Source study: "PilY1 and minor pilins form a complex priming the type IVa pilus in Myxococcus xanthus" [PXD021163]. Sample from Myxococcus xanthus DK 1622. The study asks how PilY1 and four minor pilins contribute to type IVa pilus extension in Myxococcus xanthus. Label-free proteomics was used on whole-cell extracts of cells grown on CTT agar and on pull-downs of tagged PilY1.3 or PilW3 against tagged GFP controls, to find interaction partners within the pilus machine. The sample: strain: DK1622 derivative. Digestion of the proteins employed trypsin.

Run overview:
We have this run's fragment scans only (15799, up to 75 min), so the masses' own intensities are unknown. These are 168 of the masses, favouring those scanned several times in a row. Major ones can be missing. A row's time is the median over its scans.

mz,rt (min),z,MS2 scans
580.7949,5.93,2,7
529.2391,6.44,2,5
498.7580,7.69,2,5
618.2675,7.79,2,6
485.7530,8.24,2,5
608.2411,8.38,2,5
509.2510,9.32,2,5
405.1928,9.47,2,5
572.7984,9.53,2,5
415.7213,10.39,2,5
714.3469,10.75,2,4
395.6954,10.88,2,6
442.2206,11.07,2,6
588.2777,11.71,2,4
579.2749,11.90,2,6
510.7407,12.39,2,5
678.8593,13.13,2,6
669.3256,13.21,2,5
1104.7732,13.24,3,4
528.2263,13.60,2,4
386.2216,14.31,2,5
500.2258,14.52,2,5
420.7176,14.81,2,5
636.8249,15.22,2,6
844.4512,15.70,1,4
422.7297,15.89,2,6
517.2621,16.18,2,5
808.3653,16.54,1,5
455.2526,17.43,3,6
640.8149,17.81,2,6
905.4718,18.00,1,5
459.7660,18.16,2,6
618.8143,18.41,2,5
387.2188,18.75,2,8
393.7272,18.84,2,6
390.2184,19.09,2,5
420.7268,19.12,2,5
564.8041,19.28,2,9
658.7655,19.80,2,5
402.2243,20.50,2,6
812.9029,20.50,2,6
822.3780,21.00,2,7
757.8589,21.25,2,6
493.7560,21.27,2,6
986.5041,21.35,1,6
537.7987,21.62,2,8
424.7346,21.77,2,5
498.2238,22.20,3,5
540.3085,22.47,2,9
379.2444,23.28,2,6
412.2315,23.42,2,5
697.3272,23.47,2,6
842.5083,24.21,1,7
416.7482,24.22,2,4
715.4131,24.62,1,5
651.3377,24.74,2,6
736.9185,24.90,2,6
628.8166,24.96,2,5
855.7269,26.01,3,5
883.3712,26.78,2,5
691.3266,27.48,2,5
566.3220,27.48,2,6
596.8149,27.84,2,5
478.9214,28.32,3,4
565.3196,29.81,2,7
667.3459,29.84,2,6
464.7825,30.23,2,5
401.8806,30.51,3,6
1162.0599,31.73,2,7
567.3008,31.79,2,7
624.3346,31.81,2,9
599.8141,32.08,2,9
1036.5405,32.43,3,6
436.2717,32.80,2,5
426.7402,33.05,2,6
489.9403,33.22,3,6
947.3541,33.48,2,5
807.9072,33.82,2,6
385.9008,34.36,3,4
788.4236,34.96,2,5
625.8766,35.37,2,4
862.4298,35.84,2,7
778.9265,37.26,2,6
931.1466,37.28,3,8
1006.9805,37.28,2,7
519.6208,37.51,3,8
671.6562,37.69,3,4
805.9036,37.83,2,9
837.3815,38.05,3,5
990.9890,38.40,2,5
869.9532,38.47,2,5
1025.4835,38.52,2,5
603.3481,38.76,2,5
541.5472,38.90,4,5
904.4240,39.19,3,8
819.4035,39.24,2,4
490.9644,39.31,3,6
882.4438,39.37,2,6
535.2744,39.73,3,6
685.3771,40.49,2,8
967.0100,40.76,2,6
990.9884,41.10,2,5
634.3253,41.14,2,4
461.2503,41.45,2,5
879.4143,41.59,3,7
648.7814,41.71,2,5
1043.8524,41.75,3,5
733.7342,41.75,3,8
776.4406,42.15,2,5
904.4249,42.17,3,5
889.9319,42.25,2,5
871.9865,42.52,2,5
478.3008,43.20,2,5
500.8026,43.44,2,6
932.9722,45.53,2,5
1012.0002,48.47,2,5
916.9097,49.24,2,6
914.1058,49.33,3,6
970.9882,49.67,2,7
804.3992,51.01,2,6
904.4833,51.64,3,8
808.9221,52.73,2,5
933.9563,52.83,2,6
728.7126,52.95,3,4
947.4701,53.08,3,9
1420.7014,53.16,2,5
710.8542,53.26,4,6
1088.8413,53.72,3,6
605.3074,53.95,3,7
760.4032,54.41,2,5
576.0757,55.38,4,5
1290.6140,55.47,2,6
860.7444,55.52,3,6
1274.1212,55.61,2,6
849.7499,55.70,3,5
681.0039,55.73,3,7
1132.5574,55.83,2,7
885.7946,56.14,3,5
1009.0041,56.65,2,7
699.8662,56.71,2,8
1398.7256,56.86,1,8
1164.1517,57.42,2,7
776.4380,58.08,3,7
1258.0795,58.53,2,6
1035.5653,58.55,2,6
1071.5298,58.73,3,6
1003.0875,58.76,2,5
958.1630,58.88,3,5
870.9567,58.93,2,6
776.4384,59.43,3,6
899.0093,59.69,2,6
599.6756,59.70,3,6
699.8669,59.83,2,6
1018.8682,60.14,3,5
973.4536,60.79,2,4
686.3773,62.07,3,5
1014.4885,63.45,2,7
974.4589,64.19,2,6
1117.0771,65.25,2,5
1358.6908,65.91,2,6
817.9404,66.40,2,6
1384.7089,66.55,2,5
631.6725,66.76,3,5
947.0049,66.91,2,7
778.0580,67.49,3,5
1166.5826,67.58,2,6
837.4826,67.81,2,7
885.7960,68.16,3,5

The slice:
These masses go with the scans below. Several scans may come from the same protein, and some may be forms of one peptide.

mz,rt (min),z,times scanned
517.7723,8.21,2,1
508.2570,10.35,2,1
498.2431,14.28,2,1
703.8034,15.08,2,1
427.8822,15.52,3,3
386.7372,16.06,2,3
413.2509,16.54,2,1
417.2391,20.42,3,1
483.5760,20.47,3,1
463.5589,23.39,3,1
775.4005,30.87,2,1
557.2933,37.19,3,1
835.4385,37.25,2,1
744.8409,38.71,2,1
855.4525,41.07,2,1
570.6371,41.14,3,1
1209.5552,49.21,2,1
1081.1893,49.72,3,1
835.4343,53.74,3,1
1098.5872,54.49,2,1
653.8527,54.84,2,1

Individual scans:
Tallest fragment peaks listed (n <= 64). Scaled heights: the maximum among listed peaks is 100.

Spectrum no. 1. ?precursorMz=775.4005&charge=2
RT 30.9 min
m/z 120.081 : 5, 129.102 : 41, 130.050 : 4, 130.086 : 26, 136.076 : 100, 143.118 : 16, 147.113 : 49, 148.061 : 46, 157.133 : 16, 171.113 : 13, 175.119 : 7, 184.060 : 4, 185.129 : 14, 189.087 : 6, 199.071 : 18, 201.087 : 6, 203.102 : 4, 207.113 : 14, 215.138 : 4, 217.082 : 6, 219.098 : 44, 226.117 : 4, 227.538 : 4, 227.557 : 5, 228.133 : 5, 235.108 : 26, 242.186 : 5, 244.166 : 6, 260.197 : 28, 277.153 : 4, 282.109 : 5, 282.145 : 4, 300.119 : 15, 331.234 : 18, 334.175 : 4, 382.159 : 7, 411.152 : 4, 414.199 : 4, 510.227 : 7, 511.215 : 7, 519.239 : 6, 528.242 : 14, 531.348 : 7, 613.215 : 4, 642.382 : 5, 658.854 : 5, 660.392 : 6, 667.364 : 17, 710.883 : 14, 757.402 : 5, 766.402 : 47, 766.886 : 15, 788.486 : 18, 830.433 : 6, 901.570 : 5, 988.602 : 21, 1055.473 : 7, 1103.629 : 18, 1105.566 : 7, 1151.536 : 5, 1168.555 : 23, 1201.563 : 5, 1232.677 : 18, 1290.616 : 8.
Annotation:
| m/z | ion |
|---|---|
| 147.113 | y1 +K |
| 260.197 | y2 +L |
| 331.234 | y3 +A |
| 531.348 | y5 +SL |
| 660.392 | y6 +E |
| 788.486 | y7 +K |
| 901.570 | y8 +L |
| 988.602 | y9 +S |
| 1103.629 | y10 +D |
| 1232.677 | y11 +E |
| 667.364 | y12^2 +T |
| 710.883 | y13^2 +S |
| 217.082 | b2 +ES |
| 510.227 | b9^2 |
| 129.102 | y1-H2O |
| 130.086 | y1-NH3 |
| 242.186 | y2-H2O |
| 642.382 | y6-H2O |
| 658.854 | y12-NH3^2 |
| 199.071 | b2-H2O |
| 300.119 | b3-H2O |
| 1201.563 | b11-H2O |
| 189.087 | a2 |
| 766.402 | precursor-H2O^2 |
| 766.886 | precursor-NH3^2 |
| 157.133 | internal LA-CO |
| 185.129 | internal LA |
Rank 1: ESTEDSLKESLALK
Probability correct: 99%
Alternatives: -
Protein: Amidohydrolase domain protein (MXAN_5705, Q1D0I0)

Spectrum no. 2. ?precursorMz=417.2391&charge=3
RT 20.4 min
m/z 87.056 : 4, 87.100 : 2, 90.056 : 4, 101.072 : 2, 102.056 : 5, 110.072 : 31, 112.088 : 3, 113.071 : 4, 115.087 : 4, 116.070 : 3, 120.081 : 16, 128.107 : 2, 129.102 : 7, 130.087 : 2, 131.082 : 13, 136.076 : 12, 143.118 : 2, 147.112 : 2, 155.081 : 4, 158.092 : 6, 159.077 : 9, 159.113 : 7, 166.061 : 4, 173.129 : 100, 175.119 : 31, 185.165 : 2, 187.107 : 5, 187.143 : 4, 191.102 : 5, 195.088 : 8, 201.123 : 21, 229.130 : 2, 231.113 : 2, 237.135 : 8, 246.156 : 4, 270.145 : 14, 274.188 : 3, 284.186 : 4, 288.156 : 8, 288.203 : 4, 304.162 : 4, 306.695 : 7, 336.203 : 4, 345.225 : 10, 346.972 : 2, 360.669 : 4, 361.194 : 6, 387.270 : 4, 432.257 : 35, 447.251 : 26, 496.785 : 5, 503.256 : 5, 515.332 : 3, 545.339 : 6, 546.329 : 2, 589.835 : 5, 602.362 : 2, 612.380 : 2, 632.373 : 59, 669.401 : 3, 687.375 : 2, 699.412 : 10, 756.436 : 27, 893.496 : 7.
Annotation:
| m/z | ion |
|---|---|
| 175.119 | y1 +R |
| 274.188 | y2 +V |
| 345.225 | y3 +A |
| 515.332 | y5 +GL |
| 602.362 | y6 +S |
| 699.412 | y7 +P |
| 756.436 | y8 +G |
| 893.496 | y9 +H |
| 447.251 | y9^2 |
| 496.785 | y10^2 +V |
| 589.835 | y12^2 +SV |
| 159.077 | b2 +AS |
| 158.092 | y1-NH3 |
| 131.082 | a2 |
| 336.203 | internal VVH |
| 110.072 | imm H |
| 112.088 | imm R-NH3 |
Rank 1: ASVVHGPSGLAVR
Probability correct: 99%
Alternatives: -
Protein: Aspartate ammonia-lyase (MXAN_3401, Q1D6X5)

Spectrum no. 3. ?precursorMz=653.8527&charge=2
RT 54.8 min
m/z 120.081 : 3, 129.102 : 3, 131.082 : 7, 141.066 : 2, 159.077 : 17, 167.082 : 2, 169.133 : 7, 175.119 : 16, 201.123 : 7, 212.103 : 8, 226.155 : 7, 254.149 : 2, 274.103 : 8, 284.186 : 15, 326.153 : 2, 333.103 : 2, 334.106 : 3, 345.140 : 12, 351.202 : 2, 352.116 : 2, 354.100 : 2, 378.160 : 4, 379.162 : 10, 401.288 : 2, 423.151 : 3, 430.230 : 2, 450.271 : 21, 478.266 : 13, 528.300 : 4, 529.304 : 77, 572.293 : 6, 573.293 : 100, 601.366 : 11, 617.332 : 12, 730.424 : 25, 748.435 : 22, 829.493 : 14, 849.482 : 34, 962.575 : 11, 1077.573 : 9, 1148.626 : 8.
Annotation:
| m/z | ion |
|---|---|
| 175.119 | y1 +R |
| 401.288 | y3 +LI |
| 601.366 | y5 +AE |
| 748.435 | y6 +F |
| 849.482 | y7 +T |
| 962.575 | y8 +L |
| 1148.626 | y10 +AD |
| 159.077 | b2 +AS |
| 345.140 | b4 +AD |
| 730.424 | y6-H2O |
| 141.066 | b2-H2O |
| 212.103 | b3-H2O |
| 131.082 | a2 |
| 274.103 | internal SAD |
| 120.081 | imm F |
Rank 1: ASADLTFAELIR
Probability correct: 99%
Alternatives: -
Protein: Amidohydrolase domain protein (MXAN_5705, Q1D0I0)

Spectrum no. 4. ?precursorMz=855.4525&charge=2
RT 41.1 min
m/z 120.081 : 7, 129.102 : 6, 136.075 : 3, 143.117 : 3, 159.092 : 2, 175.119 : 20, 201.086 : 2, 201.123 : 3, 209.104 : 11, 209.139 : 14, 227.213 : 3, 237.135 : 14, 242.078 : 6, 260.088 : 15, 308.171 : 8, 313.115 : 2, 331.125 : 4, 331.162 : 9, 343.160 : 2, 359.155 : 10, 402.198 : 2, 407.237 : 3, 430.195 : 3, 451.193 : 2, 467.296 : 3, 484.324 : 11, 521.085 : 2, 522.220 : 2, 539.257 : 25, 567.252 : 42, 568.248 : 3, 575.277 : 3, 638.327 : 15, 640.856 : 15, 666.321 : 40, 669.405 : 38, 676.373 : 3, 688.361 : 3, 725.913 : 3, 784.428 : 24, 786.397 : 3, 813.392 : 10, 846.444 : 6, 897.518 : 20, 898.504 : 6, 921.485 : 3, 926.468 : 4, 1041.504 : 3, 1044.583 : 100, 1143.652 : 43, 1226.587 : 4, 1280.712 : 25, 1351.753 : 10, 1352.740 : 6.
Annotation:
| m/z | ion |
|---|---|
| 175.119 | y1 +R |
| 484.324 | y4 +PVL |
| 669.405 | y6 +GQ |
| 784.428 | y7 +D |
| 897.518 | y8 +I |
| 1044.583 | y9 +F |
| 1143.652 | y10 +V |
| 1280.712 | y11 +H |
| 640.856 | y11^2 |
| 1351.753 | y12 +A |
| 676.373 | y12^2 |
| 725.913 | y13^2 +V |
| 260.088 | b3 +GSD |
| 359.155 | b4 +V |
| 430.195 | b5 +A |
| 567.252 | b6 +H |
| 666.321 | b7 +V |
| 813.392 | b8 +F |
| 926.468 | b9 +I |
| 1041.504 | b10 +D |
| 1226.587 | b12 +GQ |
| 467.296 | y4-NH3 |
| 242.078 | b3-H2O |
| 331.162 | a4 |
| 402.198 | a5 |
| 539.257 | a6 |
| 638.327 | a7 |
| 846.444 | precursor-H2O^2 |
| 209.104 | internal AH |
| 209.139 | internal HV-CO |
| 237.135 | internal HV |
| 308.171 | internal VAH |
| 120.081 | imm F |
Rank 1: GSDVAHVFIDGQPVLR
Probability correct: 99%
Alternatives: -
Protein: Amidohydrolase domain protein (MXAN_5705, Q1D0I0)

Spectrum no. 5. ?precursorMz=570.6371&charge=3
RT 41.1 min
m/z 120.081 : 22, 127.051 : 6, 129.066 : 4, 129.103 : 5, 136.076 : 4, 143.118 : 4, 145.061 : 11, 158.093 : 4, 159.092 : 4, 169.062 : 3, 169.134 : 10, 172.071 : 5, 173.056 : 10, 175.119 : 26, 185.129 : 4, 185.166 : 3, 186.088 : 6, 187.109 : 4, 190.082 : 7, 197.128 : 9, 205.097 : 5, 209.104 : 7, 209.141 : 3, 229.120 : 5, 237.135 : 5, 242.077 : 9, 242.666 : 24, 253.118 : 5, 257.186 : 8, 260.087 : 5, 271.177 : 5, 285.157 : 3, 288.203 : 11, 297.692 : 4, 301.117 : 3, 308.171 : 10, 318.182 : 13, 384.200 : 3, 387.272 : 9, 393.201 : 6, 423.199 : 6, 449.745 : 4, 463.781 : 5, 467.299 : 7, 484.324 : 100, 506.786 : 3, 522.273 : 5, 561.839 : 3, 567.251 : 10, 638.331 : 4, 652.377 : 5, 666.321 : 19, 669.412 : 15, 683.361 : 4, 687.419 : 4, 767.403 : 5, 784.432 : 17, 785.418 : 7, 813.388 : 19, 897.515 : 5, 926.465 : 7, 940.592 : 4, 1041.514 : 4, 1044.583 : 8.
Same neutral mass as scan 4, at another charge and at about the same time. The peaks in common include scan 4's b7, b8, b9, y1, y4, y7, y8 and y9.
Annotation:
| m/z | ion |
|---|---|
| 175.119 | y1 +R |
| 288.203 | y2 +L |
| 387.272 | y3 +V |
| 484.324 | y4 +P |
| 242.666 | y4^2 |
| 784.432 | y7 +DGQ |
| 897.515 | y8 +I |
| 1044.583 | y9 +F |
| 145.061 | b2 +GS |
| 260.087 | b3 +D |
| 567.251 | b6 +VAH |
| 666.321 | b7 +V |
| 813.388 | b8 +F |
| 926.465 | b9 +I |
| 158.093 | y1-NH3 |
| 271.177 | y2-NH3 |
| 467.299 | y4-NH3 |
| 652.377 | y6-NH3 |
| 767.403 | y7-NH3 |
| 127.051 | b2-H2O |
| 242.077 | b3-H2O |
| 169.134 | internal PV-CO |
| 173.056 | internal DG |
| 186.088 | internal GQ |
| 197.128 | internal PV |
| 209.104 | internal AH |
| 209.141 | internal HV-CO |
| 229.120 | internal ID |
| 237.135 | internal HV |
| 308.171 | internal VAH |
| 423.199 | internal DVAH |
| 120.081 | imm F |
Rank 1: GSDVAHVFIDGQPVLR
Probability correct: 99%
Alternatives: -
Protein: Amidohydrolase domain protein (MXAN_5705, Q1D0I0)

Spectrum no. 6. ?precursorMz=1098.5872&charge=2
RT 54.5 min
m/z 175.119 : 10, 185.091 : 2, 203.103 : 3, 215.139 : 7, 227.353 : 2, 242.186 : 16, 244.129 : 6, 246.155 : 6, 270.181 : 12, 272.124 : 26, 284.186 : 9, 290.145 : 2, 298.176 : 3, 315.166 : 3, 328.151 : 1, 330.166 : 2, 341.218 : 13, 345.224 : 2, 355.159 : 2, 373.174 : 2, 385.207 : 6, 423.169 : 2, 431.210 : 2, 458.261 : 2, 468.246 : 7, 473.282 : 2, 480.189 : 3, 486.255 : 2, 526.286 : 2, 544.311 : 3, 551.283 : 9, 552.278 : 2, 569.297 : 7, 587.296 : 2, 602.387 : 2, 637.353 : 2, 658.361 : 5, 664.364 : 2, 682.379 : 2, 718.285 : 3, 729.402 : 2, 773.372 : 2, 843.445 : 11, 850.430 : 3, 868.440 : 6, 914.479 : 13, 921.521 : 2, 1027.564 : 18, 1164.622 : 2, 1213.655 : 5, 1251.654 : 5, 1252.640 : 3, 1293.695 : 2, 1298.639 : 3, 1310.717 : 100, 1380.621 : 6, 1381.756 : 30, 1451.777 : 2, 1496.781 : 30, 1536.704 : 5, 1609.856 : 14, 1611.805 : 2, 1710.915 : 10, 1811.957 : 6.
Annotation:
| m/z | ion |
|---|---|
| 175.119 | y1 +R |
| 246.155 | y2 +A |
| 345.224 | y3 +V |
| 473.282 | y4 +Q |
| 658.361 | y6 +NA |
| 729.402 | y7 +A |
| 843.445 | y8 +N |
| 914.479 | y9 +A |
| 1027.564 | y10 +L |
| 1213.655 | y12 +SV |
| 1310.717 | y13 +P |
| 1381.756 | y14 +A |
| 1496.781 | y15 +D |
| 1609.856 | y16 +L |
| 1710.915 | y17 +T |
| 1811.957 | y18 +T |
| 272.124 | b3 +DGV |
| 385.207 | b4 +L |
| 486.255 | b5 +T |
| 1293.695 | y13-NH3 |
| 468.246 | b5-H2O |
| 569.297 | b6-H2O |
| 682.379 | b7-H2O |
| 868.440 | b9-H2O |
| 244.129 | a3 |
| 458.261 | a5 |
| 185.091 | internal PS |
| 203.103 | internal TT |
| 215.139 | internal LT |
| 270.181 | internal GVL |
| 330.166 | internal TLD |
| 431.210 | internal TTLD |
Rank 1: DGVLTTLDAPSVLANANAQVAR
Probability correct: 99%
Alternatives: -
Protein: Amidohydrolase domain protein (MXAN_5705, Q1D0I0)

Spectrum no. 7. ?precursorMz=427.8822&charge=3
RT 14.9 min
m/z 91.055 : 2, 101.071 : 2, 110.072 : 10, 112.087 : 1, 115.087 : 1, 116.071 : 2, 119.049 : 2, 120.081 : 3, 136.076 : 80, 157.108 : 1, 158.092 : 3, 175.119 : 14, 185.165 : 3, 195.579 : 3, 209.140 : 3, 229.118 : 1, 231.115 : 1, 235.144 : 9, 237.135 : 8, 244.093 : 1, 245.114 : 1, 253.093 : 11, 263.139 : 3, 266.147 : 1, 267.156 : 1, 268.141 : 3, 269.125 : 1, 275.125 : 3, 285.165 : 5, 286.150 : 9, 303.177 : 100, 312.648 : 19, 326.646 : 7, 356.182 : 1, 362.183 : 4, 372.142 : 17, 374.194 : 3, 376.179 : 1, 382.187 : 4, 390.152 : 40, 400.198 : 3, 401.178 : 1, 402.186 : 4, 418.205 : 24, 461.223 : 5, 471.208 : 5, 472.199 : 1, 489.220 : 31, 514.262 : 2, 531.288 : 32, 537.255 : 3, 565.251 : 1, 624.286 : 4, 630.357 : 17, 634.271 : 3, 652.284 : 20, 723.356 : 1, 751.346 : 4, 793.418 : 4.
Annotation:
| m/z | ion |
|---|---|
| 175.119 | y1 +R |
| 531.288 | y5 |
| 266.147 | y5^2 |
| 751.346 | b7 |
| 376.179 | b7^2 |
| 157.108 | y1-H2O |
| 158.092 | y1-NH3 |
| 514.262 | y5-NH3 |
| 286.150 | y6-NH3^2 |
| 723.356 | a7 |
| 112.087 | imm R-NH3 |
| 136.076 | imm Y |
Rank 1: YGRLM(+15.99)GGAIDGR
Probability correct: 25%
Alternatives: other (75%)
Protein: TonB domain protein (MXAN_6997, Q1CWW3), if the peptide is right

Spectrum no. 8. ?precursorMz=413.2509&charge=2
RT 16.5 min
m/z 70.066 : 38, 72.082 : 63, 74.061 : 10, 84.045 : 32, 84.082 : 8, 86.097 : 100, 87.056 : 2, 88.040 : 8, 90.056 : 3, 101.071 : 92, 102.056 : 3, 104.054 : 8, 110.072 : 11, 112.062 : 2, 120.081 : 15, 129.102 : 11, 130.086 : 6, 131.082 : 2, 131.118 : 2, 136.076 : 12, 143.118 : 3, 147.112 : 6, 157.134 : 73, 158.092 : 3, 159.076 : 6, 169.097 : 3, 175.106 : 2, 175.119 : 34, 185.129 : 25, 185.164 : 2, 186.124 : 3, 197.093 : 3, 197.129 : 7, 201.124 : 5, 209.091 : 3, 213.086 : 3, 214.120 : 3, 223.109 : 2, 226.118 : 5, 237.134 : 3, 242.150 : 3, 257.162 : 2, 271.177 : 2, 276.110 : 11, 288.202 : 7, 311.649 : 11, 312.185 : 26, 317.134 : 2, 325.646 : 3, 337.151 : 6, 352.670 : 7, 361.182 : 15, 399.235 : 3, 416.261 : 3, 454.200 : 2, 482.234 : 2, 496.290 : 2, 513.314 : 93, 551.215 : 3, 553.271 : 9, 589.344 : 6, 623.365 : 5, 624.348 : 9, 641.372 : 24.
Annotation:
| m/z | ion |
|---|---|
| 175.119 | y1 +R |
| 288.202 | y2 +L |
| 416.261 | y3 +Q |
| 513.314 | y4 +P |
| 257.162 | y4^2 |
| 641.372 | y5 +Q |
| 185.129 | b2 +AL |
| 158.092 | y1-NH3 |
| 271.177 | y2-NH3 |
| 399.235 | y3-NH3 |
| 496.290 | y4-NH3 |
| 624.348 | y5-NH3 |
| 157.134 | a2 |
| 226.118 | internal QP |
| 242.150 | internal LQ |
| 70.066 | imm P |
| 84.045 | imm Q-NH3 |
| 86.097 | imm L/I |
| 101.071 | imm Q |
Rank 1: ALQPQLR
Probability correct: 99%
Alternatives: -
Protein: PEGA domain-containing protein (MXAN_4589, Q1D3L6)

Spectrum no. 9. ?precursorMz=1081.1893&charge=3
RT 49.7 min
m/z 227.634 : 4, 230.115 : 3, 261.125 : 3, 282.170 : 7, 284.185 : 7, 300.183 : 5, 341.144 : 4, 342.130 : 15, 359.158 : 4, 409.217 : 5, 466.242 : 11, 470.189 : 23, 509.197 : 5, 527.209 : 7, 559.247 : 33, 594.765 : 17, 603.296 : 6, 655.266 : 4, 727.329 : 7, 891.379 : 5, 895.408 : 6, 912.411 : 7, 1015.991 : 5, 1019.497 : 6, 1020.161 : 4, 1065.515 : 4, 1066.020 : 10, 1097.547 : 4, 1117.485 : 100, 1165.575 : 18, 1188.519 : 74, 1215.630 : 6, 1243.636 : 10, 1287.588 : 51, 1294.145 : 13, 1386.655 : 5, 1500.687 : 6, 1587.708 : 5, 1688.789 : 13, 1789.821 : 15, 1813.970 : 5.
Annotation:
| m/z | ion |
|---|---|
| 409.217 | y3 +FSR |
| 466.242 | y4 +G |
| 603.296 | y5 +H |
| 891.379 | y7 +C(+57.02)Q |
| 1117.485 | y9 +PE |
| 559.247 | y9^2 |
| 1188.519 | y10 +A |
| 594.765 | y10^2 |
| 1287.588 | y11 +V |
| 1386.655 | y12 +V |
| 1500.687 | y13 +N |
| 1587.708 | y14 +S |
| 1688.789 | y15 +T |
| 1789.821 | y16 +T |
| 895.408 | y16^2 |
| 1015.991 | y19^2 +AGL |
| 1065.515 | y20^2 +V |
| 1165.575 | y22^2 +SL |
| 1243.636 | y24^2 +GV |
| 1294.145 | y25^2 +T |
| 1019.497 | y29^3 |
| 527.209 | b6 |
| 655.266 | b7 +Q |
| 912.411 | b10 +TGV |
| 509.197 | b6-H2O |
| 230.115 | internal QT |
| 341.144 | internal GAPD |
| 342.130 | internal PDE |
| 359.158 | internal EQT |
| 470.189 | internal PDEQ |
| 1066.020 | y20^2+i |
Rank 1: GGAPDEQTGVSLVAGLTTSNVVAPEC(+57.02)QHGFSR
Probability correct: 99%
Alternatives: -
Protein: Lipoprotein (MXAN_3355, Q1D721)

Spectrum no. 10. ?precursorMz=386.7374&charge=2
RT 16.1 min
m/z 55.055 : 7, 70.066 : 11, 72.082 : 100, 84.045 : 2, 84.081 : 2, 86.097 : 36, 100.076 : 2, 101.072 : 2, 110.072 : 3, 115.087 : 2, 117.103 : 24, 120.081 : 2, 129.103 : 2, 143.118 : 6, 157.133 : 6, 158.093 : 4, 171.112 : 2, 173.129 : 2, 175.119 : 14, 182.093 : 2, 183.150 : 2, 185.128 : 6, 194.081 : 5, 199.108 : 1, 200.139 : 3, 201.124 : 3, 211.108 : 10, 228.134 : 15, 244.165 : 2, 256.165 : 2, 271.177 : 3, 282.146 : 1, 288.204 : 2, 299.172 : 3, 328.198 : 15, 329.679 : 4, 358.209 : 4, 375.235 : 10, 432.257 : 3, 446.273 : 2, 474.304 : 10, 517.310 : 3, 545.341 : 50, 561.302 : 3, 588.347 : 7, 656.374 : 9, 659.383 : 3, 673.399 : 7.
Annotation:
| m/z | ion |
|---|---|
| 175.119 | y1 +R |
| 288.204 | y2 +L |
| 375.235 | y3 +S |
| 474.304 | y4 +V |
| 545.341 | y5 +A |
| 673.399 | y6 +Q |
| 228.134 | b2 +VQ |
| 299.172 | b3 +A |
| 158.093 | y1-NH3 |
| 358.209 | y3-NH3 |
| 656.374 | y6-NH3 |
| 328.198 | y6-H2O^2 |
| 211.108 | b2-NH3 |
| 282.146 | b3-NH3 |
| 200.139 | a2 |
| 271.177 | a3 |
| 143.118 | internal AV-CO |
| 171.112 | internal AV |
| 173.129 | internal SL-CO |
| 201.124 | internal SL |
| 72.082 | imm V |
| 84.045 | imm Q-NH3 |
| 86.097 | imm L/I |
| 101.072 | imm Q |
Rank 1: VQAVSLR
Probability correct: 99%
Alternatives: -
Protein: PEGA domain-containing protein (MXAN_4589, Q1D3L6)

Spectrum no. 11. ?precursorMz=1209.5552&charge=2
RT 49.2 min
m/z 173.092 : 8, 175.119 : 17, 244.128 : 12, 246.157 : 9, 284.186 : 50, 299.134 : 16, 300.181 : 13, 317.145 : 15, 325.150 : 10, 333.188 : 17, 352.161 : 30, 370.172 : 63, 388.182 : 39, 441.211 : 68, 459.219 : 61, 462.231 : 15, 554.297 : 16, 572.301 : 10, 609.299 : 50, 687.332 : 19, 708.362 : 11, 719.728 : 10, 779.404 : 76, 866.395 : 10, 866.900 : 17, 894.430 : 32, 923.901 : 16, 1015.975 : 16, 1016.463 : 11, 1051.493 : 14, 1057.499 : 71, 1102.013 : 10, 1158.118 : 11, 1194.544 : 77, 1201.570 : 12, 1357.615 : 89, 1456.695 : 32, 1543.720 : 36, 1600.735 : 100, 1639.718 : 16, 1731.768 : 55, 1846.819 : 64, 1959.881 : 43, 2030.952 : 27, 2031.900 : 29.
Annotation:
| m/z | ion |
|---|---|
| 175.119 | y1 +R |
| 246.157 | y2 +A |
| 333.188 | y3 +S |
| 462.231 | y4 +E |
| 609.299 | y5 +F |
| 708.362 | y6 +V |
| 779.404 | y7 +A |
| 894.430 | y8 +D |
| 1057.499 | y9 +Y |
| 1194.544 | y10 +H |
| 1357.615 | y11 +Y |
| 1456.695 | y12 +V |
| 1543.720 | y13 +S |
| 1600.735 | y14 +G |
| 1731.768 | y15 +M |
| 866.395 | y15^2 |
| 1846.819 | y16 +D |
| 923.901 | y16^2 |
| 1959.881 | y17 +L |
| 2030.952 | y18 +A |
| 1015.975 | y18^2 |
| 1051.493 | y19^2 +A |
| 1102.013 | y20^2 +T |
| 317.145 | b4 |
| 388.182 | b5 +A |
| 459.219 | b6 +A |
| 572.301 | b7 +L |
| 687.332 | b8 +D |
| 1639.718 | b16 |
| 299.134 | b4-H2O |
| 370.172 | b5-H2O |
| 441.211 | b6-H2O |
| 554.297 | b7-H2O |
| 173.092 | internal AT |
| 244.128 | internal ATA |
| 866.900 | y15^2+i |
Rank 1: SGATAALDMGSVYHYDAVFESAR
Probability correct: 99%
Alternatives: -
Protein: Amidohydrolase domain protein (MXAN_5705, Q1D0I0)

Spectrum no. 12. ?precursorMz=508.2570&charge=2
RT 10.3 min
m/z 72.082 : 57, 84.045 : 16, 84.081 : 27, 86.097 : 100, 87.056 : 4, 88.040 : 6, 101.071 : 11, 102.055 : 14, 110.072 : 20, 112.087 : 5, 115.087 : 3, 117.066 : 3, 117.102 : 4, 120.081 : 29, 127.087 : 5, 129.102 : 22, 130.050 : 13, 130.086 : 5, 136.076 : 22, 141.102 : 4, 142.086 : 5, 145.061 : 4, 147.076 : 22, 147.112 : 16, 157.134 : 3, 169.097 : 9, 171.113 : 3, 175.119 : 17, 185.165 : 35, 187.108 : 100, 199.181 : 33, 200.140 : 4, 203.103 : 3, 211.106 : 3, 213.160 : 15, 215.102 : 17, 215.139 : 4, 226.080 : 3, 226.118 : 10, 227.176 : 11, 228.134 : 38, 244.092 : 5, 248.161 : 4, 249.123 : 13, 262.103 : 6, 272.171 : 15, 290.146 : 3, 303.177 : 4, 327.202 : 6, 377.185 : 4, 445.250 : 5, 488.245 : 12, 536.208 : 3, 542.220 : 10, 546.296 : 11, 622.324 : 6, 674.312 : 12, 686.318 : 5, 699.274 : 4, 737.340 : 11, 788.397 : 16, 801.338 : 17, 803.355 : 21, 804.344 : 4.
Annotation:
| m/z | ion |
|---|---|
| 175.119 | y1 +R |
| 272.171 | y2 +P |
| 488.245 | y4 +SE |
| 674.312 | y6 +AD |
| 803.355 | y7 +E |
| 213.160 | b2 +VL |
| 185.165 | a2 |
| 72.082 | imm V |
| 84.045 | imm E-H2O |
| 86.097 | imm L/I |
| 88.040 | imm D |
| 102.055 | imm E |
| 112.087 | imm R-NH3 |
Rank 1: VLEADSEPR
Probability correct: 98%
Alternatives: -
Protein: Uncharacterized protein (BHS09_28535, A0AAE6KUP2)

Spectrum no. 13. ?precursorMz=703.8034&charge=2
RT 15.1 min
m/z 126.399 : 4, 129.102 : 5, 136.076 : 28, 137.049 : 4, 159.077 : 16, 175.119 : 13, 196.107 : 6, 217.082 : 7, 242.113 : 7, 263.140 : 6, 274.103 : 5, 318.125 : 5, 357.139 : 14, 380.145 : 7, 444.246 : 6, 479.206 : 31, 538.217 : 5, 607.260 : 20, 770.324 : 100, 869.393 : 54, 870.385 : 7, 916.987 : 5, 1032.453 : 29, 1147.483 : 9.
Annotation:
| m/z | ion |
|---|---|
| 175.119 | y1 +R |
| 479.206 | y4 +GSC(+57.02) |
| 607.260 | y5 +Q |
| 770.324 | y6 +Y |
| 869.393 | y7 +V |
| 1032.453 | y8 +Y |
| 1147.483 | y9 +D |
| 159.077 | b2 +GT |
| 538.217 | b5 +TDY |
| 318.125 | y2-NH3 |
| 242.113 | b3-H2O |
| 357.139 | b4-H2O |
| 217.082 | internal TD |
| 263.140 | internal YV |
| 380.145 | internal TDY |
| 136.076 | imm Y |
Rank 1: GTTDYVYQGSC(+57.02)R
Probability correct: 99%
Alternatives: -
Protein: Serine protease (MXAN_6352, Q1CYP7)

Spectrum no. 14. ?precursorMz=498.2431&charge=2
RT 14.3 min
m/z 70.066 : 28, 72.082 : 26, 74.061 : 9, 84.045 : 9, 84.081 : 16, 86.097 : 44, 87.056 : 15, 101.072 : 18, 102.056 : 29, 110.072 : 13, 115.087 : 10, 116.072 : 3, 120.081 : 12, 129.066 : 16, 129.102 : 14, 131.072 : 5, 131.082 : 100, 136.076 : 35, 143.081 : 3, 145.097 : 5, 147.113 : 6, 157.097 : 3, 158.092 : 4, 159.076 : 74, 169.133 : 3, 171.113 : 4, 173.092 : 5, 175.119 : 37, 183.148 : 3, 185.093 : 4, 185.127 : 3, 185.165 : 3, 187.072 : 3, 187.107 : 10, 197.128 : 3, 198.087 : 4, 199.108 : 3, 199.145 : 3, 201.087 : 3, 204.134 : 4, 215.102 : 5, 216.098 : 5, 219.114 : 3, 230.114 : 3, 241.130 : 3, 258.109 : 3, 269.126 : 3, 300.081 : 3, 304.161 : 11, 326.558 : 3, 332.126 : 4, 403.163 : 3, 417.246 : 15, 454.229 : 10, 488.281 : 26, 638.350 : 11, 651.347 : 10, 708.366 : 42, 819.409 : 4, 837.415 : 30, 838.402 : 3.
Annotation:
| m/z | ion |
|---|---|
| 175.119 | y1 +R |
| 304.161 | y2 +E |
| 417.246 | y3 +I |
| 488.281 | y4 +A |
| 651.347 | y5 +Y |
| 708.366 | y6 +G |
| 837.415 | y7 +E |
| 159.076 | b2 +SA |
| 158.092 | y1-NH3 |
| 131.082 | a2 |
| 173.092 | internal AE-CO |
| 185.127 | internal AI |
| 187.072 | internal EG |
| 201.087 | internal AE |
| 258.109 | internal AEG |
| 84.045 | imm E-H2O |
| 86.097 | imm L/I |
| 102.056 | imm E |
| 136.076 | imm Y |
Rank 1: SAEGYAIER
Probability correct: 99%
Alternatives: -
Protein: Protein HflK (hflK, Q1D7J9)

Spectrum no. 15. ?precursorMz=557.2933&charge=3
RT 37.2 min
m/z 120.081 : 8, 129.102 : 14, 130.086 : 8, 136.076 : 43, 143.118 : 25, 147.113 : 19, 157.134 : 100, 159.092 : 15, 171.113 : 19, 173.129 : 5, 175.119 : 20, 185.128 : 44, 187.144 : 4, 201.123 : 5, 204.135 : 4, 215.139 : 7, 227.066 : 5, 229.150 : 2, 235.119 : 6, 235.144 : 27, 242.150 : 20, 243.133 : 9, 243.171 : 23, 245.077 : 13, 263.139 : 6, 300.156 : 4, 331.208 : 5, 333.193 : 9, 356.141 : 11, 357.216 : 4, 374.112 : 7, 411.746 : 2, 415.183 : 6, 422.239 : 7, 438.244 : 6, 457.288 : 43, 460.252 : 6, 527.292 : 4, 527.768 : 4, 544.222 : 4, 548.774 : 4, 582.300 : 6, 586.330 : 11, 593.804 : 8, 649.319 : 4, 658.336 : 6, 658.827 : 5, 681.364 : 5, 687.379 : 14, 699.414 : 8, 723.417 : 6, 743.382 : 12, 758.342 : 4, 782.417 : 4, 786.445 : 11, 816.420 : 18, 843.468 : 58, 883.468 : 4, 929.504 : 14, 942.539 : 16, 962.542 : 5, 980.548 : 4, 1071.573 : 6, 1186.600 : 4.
Annotation:
| m/z | ion |
|---|---|
| 175.119 | y1 +R |
| 457.288 | y4 +PGK |
| 229.150 | y4^2 |
| 586.330 | y5 +E |
| 699.414 | y6 +L |
| 786.445 | y7 +S |
| 843.468 | y8 +G |
| 422.239 | y8^2 |
| 942.539 | y9 +V |
| 1071.573 | y10 +E |
| 1186.600 | y11 +D |
| 593.804 | y11^2 |
| 658.336 | y12^2 +E |
| 743.382 | y14^2 +GL |
| 185.128 | b2 +AL |
| 242.150 | b3 +G |
| 527.292 | y10-H2O^2 |
| 649.319 | y12-H2O^2 |
| 157.134 | a2 |
| 143.118 | internal LG-CO |
| 171.113 | internal LG |
| 173.129 | internal SL-CO |
| 201.123 | internal SL |
| 215.139 | internal LE-CO |
| 227.066 | internal ED-H2O |
| 243.133 | internal LE |
| 245.077 | internal ED |
| 300.156 | internal GLE |
| 357.216 | internal VGSL |
| 415.183 | internal GLED |
Rank 1: ALGLEDEVGSLEPGKR
Probability correct: 90%
Alternatives: -
Protein: Amidohydrolase domain protein (MXAN_5705, Q1D0I0)

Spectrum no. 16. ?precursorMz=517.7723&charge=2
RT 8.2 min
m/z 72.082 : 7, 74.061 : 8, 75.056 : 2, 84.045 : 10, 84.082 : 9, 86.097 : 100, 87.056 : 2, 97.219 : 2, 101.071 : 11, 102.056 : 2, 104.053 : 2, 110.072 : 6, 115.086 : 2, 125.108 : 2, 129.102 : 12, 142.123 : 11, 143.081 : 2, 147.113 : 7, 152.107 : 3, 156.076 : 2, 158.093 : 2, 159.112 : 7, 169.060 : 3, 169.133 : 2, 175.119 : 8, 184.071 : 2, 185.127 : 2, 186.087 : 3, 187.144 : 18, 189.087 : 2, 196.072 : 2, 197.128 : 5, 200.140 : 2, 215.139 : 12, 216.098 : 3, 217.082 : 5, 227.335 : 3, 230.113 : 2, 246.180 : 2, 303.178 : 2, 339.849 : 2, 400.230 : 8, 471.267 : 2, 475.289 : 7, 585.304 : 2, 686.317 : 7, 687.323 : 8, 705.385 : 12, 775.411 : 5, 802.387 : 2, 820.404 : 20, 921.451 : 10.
Annotation:
| m/z | ion |
|---|---|
| 147.113 | y1 +K |
| 246.180 | y2 +V |
| 475.289 | y4 +TQ |
| 705.385 | y6 +TE |
| 820.404 | y7 +D |
| 921.451 | y8 +T |
| 215.139 | b2 +LT |
| 129.102 | y1-H2O |
| 802.387 | y7-H2O |
| 197.128 | b2-H2O |
| 187.144 | a2 |
| 189.087 | internal TD-CO |
| 217.082 | internal TD |
| 230.113 | internal TQ |
| 72.082 | imm V |
| 74.061 | imm T |
| 84.045 | imm E-H2O |
| 84.082 | imm K-NH3 |
| 86.097 | imm L/I |
| 101.071 | imm Q |
| 102.056 | imm E |
Rank 1: LTDTETQVK
Probability correct: 99%
Alternatives: -
Protein: arsenite-transporting ATPase (MXAN_4041, Q1D553)

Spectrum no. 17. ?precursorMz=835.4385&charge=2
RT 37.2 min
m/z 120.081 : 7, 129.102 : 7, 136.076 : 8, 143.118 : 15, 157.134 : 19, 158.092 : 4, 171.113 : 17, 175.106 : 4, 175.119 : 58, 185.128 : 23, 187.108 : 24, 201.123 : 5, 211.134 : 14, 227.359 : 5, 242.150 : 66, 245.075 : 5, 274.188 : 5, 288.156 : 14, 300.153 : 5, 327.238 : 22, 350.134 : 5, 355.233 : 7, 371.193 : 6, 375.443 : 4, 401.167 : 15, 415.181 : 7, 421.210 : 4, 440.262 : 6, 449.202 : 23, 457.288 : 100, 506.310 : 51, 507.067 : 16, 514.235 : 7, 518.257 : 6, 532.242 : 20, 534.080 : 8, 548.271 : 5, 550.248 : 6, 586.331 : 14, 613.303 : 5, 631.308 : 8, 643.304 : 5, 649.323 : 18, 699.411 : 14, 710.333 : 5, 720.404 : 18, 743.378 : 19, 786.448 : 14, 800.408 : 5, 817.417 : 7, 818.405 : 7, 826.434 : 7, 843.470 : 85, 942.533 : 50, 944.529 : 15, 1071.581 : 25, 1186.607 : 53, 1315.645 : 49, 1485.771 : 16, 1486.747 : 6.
The same neutral mass as scan 15, in a different charge state and at about the same time. Shared peaks include scan 15's y5, y6, y7, y8, y9, y10, y11 and y14^2.
Annotation:
| m/z | ion |
|---|---|
| 175.119 | y1 +R |
| 457.288 | y4 +PGK |
| 586.331 | y5 +E |
| 699.411 | y6 +L |
| 786.448 | y7 +S |
| 843.470 | y8 +G |
| 942.533 | y9 +V |
| 1071.581 | y10 +E |
| 1186.607 | y11 +D |
| 1315.645 | y12 +E |
| 1485.771 | y14 +GL |
| 743.378 | y14^2 |
| 185.128 | b2 +AL |
| 242.150 | b3 +G |
| 355.233 | b4 +L |
| 158.092 | y1-NH3 |
| 440.262 | y4-NH3 |
| 649.323 | y12-H2O^2 |
| 710.333 | b7-H2O |
| 157.134 | a2 |
| 327.238 | a4 |
| 826.434 | precursor-H2O^2 |
| 143.118 | internal LG-CO |
| 171.113 | internal LG |
| 201.123 | internal SL |
| 245.075 | internal ED |
| 300.153 | internal GLE |
| 401.167 | internal DEVG |
| 415.181 | internal GLED |
Rank 1: ALGLEDEVGSLEPGKR
Probability correct: 99%
Alternatives: -
Protein: Amidohydrolase domain protein (MXAN_5705, Q1D0I0)

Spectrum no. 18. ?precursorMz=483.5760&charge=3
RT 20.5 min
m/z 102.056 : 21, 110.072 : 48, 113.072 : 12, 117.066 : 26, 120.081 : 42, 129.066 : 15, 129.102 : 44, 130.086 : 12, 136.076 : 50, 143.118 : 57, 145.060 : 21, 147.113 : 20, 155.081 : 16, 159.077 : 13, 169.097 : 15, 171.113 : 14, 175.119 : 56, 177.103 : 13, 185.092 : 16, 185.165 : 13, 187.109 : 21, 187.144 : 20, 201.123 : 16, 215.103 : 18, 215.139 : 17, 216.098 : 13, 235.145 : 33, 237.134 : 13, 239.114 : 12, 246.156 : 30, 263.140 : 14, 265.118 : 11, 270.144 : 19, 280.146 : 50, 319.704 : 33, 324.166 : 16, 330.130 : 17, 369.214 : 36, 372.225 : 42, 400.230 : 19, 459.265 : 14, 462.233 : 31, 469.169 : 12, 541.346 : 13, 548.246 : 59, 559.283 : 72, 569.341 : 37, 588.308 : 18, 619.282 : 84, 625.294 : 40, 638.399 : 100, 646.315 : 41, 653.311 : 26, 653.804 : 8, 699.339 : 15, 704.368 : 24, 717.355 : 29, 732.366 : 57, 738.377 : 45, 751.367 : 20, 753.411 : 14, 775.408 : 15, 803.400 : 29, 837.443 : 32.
Annotation:
| m/z | ion |
|---|---|
| 175.119 | y1 +R |
| 246.156 | y2 +A |
| 462.233 | y4 +SE |
| 559.283 | y5 +P |
| 280.146 | y5^2 |
| 646.315 | y6 +S |
| 717.355 | y7 +A |
| 548.246 | b4 |
| 619.282 | b5 +A |
| 732.366 | b6 +L |
| 803.400 | b7 +A |
| 699.339 | y7-H2O |
| 704.368 | a6 |
| 775.408 | a7 |
| 369.214 | internal LASP |
| 102.056 | imm E |
| 120.081 | imm F |
Rank 1: RFEDALASPSEAR
Probability correct: 99%
Alternatives: -
Protein: arsenite-transporting ATPase (MXAN_4041, Q1D553)

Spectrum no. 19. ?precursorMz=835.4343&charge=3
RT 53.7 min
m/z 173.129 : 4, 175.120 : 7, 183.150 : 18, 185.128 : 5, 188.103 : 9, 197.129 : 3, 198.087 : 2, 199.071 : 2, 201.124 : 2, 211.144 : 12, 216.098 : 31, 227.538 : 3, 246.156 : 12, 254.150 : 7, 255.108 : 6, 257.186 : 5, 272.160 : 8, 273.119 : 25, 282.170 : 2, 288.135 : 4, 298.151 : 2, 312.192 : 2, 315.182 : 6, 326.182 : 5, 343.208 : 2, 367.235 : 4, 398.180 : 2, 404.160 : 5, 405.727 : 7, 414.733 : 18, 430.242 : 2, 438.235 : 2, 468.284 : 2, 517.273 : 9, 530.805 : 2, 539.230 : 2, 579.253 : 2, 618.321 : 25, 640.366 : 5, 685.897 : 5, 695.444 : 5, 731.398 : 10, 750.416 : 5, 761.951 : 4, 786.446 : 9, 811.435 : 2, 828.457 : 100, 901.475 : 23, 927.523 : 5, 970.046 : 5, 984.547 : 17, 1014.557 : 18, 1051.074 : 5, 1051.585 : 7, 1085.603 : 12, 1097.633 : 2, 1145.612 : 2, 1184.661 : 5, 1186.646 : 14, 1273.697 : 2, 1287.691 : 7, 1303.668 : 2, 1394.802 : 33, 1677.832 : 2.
Annotation:
| m/z | ion |
|---|---|
| 175.120 | y1 +R |
| 246.156 | y2 +A |
| 343.208 | y3 +P |
| 430.242 | y4 +S |
| 517.273 | y5 +S |
| 618.321 | y6 +T |
| 731.398 | y7 +L |
| 828.457 | y8 +P |
| 414.733 | y8^2 |
| 927.523 | y9 +V |
| 984.547 | y10 +G |
| 1097.633 | y11 +L |
| 1184.661 | y12 +S |
| 1394.802 | y14 +PL |
| 761.951 | y15^2 +K |
| 1051.074 | y20^2 |
| 216.098 | b2 +NT |
| 273.119 | b3 +G |
| 404.160 | b4 +M |
| 326.182 | y3-NH3 |
| 811.435 | y8-NH3 |
| 405.727 | y8-H2O^2 |
| 640.366 | y13-H2O^2 |
| 198.087 | b2-H2O |
| 199.071 | b2-NH3 |
| 255.108 | b3-H2O |
| 188.103 | a2 |
| 173.129 | internal LS-CO |
| 183.150 | internal PL-CO |
| 197.129 | internal VP |
| 201.124 | internal LS |
| 211.144 | internal PL |
| 254.150 | internal GVP |
| 288.135 | internal TW |
| 312.192 | internal PLT |
| 315.182 | internal WK |
| 367.235 | internal LGVP |
| 468.284 | internal PLSLG |
Rank 1: NTGMYGATWKPLSLGVPLTSSPAR
Probability correct: 99%
Alternatives: -
Protein: Uncharacterized protein (MXAN_6092, Q1CZE6)

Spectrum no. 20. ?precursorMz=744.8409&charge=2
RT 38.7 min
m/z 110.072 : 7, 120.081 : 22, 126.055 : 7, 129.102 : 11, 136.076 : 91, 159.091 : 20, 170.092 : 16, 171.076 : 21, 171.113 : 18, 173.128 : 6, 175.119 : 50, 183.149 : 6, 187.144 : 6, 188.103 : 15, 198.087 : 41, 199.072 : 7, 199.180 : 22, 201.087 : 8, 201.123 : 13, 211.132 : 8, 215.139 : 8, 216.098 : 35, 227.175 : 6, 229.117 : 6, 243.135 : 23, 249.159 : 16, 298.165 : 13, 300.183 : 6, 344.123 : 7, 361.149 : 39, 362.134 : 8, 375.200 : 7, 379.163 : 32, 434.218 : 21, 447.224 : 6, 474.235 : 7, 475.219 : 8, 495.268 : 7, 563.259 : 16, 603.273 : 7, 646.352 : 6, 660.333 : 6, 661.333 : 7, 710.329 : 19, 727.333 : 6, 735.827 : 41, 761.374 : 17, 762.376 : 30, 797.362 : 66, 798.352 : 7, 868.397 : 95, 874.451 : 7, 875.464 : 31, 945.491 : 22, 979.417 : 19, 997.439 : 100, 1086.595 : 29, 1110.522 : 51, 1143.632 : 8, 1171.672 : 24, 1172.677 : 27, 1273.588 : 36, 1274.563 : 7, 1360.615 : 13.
Annotation:
| m/z | ion |
|---|---|
| 175.119 | y1 +R |
| 434.218 | y3 +MQ |
| 563.259 | y4 +E |
| 710.329 | y5 +F |
| 797.362 | y6 +S |
| 868.397 | y7 +A |
| 997.439 | y8 +E |
| 1110.522 | y9 +L |
| 1273.588 | y10 +Y |
| 1360.615 | y11 +S |
| 216.098 | b2 +QS |
| 379.163 | b3 +Y |
| 198.087 | b2-H2O |
| 199.072 | b2-NH3 |
| 361.149 | b3-H2O |
| 362.134 | b3-NH3 |
| 474.235 | b4-H2O |
| 475.219 | b4-NH3 |
| 603.273 | b5-H2O |
| 188.103 | a2 |
| 201.087 | internal EA |
| 215.139 | internal LE-CO |
| 243.135 | internal LE |
| 120.081 | imm F |
| 136.076 | imm Y |
Rank 1: QSYLEASFEMQR
Probability correct: 99%
Alternatives: -
Protein: PEGA domain-containing protein (MXAN_4589, Q1D3L6)

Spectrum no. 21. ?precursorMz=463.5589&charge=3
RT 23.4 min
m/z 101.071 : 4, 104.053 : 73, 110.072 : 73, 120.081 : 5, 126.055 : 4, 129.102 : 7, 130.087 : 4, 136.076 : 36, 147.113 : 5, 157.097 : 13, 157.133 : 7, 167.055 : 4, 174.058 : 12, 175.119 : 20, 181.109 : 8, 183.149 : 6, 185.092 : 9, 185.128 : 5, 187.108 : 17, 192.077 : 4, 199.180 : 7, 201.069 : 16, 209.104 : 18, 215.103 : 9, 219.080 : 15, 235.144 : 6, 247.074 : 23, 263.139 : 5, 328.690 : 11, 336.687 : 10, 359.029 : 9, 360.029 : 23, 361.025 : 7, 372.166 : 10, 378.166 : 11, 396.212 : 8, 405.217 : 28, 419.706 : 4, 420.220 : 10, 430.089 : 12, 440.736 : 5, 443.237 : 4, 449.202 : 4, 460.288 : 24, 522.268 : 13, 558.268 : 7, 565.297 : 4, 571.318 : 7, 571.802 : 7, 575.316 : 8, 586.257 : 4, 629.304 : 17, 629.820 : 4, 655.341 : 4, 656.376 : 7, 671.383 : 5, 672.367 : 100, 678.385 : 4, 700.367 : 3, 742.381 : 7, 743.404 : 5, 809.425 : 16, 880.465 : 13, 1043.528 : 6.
Annotation:
| m/z | ion |
|---|---|
| 175.119 | y1 +R |
| 460.288 | y4 +ATL |
| 575.316 | y5 +D |
| 672.367 | y6 +P |
| 336.687 | y6^2 |
| 809.425 | y7 +H |
| 405.217 | y7^2 |
| 880.465 | y8 +A |
| 440.736 | y8^2 |
| 1043.528 | y9 +Y |
| 522.268 | y9^2 |
| 571.802 | y10^2 +V |
| 247.074 | b2 +MD |
| 655.341 | y6-NH3 |
| 396.212 | y7-H2O^2 |
| 219.080 | a2 |
| 181.109 | internal AH-CO |
| 187.108 | internal DV-CO |
| 209.104 | internal AH |
| 215.103 | internal DV |
| 235.144 | internal VY-CO |
| 263.139 | internal VY |
| 372.166 | internal YAH |
| 378.166 | internal DVY |
| 449.202 | internal DVYA |
| 104.053 | imm M |
| 110.072 | imm H |
| 136.076 | imm Y |
Rank 1: MDVYAHPDATLR
Probability correct: 99%
Alternatives: -
Protein: Serine protease (MXAN_6352, Q1CYP7)

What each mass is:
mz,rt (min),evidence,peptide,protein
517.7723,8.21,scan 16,LTDTETQVK,arsenite-transporting ATPase (Q1D553)
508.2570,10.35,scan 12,VLEADSEPR,Uncharacterized protein (A0AAE6KUP2)
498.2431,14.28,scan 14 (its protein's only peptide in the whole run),SAEGYAIER,hflK (rests on one peptide)
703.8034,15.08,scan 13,GTTDYVYQGSC(+57.02)R,Serine protease (Q1CYP7)
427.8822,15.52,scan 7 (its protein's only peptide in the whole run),YGRLM(+15.99)GGAIDGR (only a guess),"TonB domain protein (Q1CWW3), if the peptide is right (rests on one peptide)"
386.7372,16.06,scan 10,VQAVSLR,PEGA domain-containing protein (Q1D3L6)
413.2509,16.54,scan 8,ALQPQLR,PEGA domain-containing protein (Q1D3L6)
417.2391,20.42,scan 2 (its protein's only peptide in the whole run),ASVVHGPSGLAVR,Aspartate ammonia-lyase (Q1D6X5) (rests on one peptide)
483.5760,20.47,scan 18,RFEDALASPSEAR,arsenite-transporting ATPase (Q1D553)
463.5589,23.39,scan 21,MDVYAHPDATLR,Serine protease (Q1CYP7)
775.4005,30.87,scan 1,ESTEDSLKESLALK,Amidohydrolase domain protein (Q1D0I0)
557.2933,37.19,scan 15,ALGLEDEVGSLEPGKR,Amidohydrolase domain protein (Q1D0I0)
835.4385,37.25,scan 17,ALGLEDEVGSLEPGKR,Amidohydrolase domain protein (Q1D0I0)
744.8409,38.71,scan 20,QSYLEASFEMQR,PEGA domain-containing protein (Q1D3L6)
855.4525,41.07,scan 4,GSDVAHVFIDGQPVLR,Amidohydrolase domain protein (Q1D0I0)
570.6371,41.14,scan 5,GSDVAHVFIDGQPVLR,Amidohydrolase domain protein (Q1D0I0)
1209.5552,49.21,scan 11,SGATAALDMGSVYHYDAVFESAR,Amidohydrolase domain protein (Q1D0I0)
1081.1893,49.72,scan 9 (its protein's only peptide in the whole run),GGAPDEQTGVSLVAGLTTSNVVAPEC(+57.02)QHGFSR,Lipoprotein (Q1D721) (rests on one peptide)
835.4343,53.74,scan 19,NTGMYGATWKPLSLGVPLTSSPAR,Uncharacterized protein (Q1CZE6)
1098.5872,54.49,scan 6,DGVLTTLDAPSVLANANAQVAR,Amidohydrolase domain protein (Q1D0I0)
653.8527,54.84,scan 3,ASADLTFAELIR,Amidohydrolase domain protein (Q1D0I0)

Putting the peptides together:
- Scans 1, 3, 4, 5, 6, 11, 15 and 17: 6 peptides of Amidohydrolase domain protein (MXAN_5705, Q1D0I0). These scans cover residues 102-136, 161-174, 354-369 and 399-436 of its 448 residues.
- Scans 8, 10 and 20: 3 peptides of PEGA domain-containing protein (MXAN_4589, Q1D3L6). These scans cover residues 395-406 and 494-507 of its 593 residues.
- Scans 13 and 21: 2 peptides of Serine protease (MXAN_6352, Q1CYP7). These scans cover residues 51-62 and 274-285 of its 545 residues.
- Scans 16 and 18: 2 peptides of arsenite-transporting ATPase (MXAN_4041, Q1D553). These scans cover residues 396-404 and 539-551 of its 655 residues.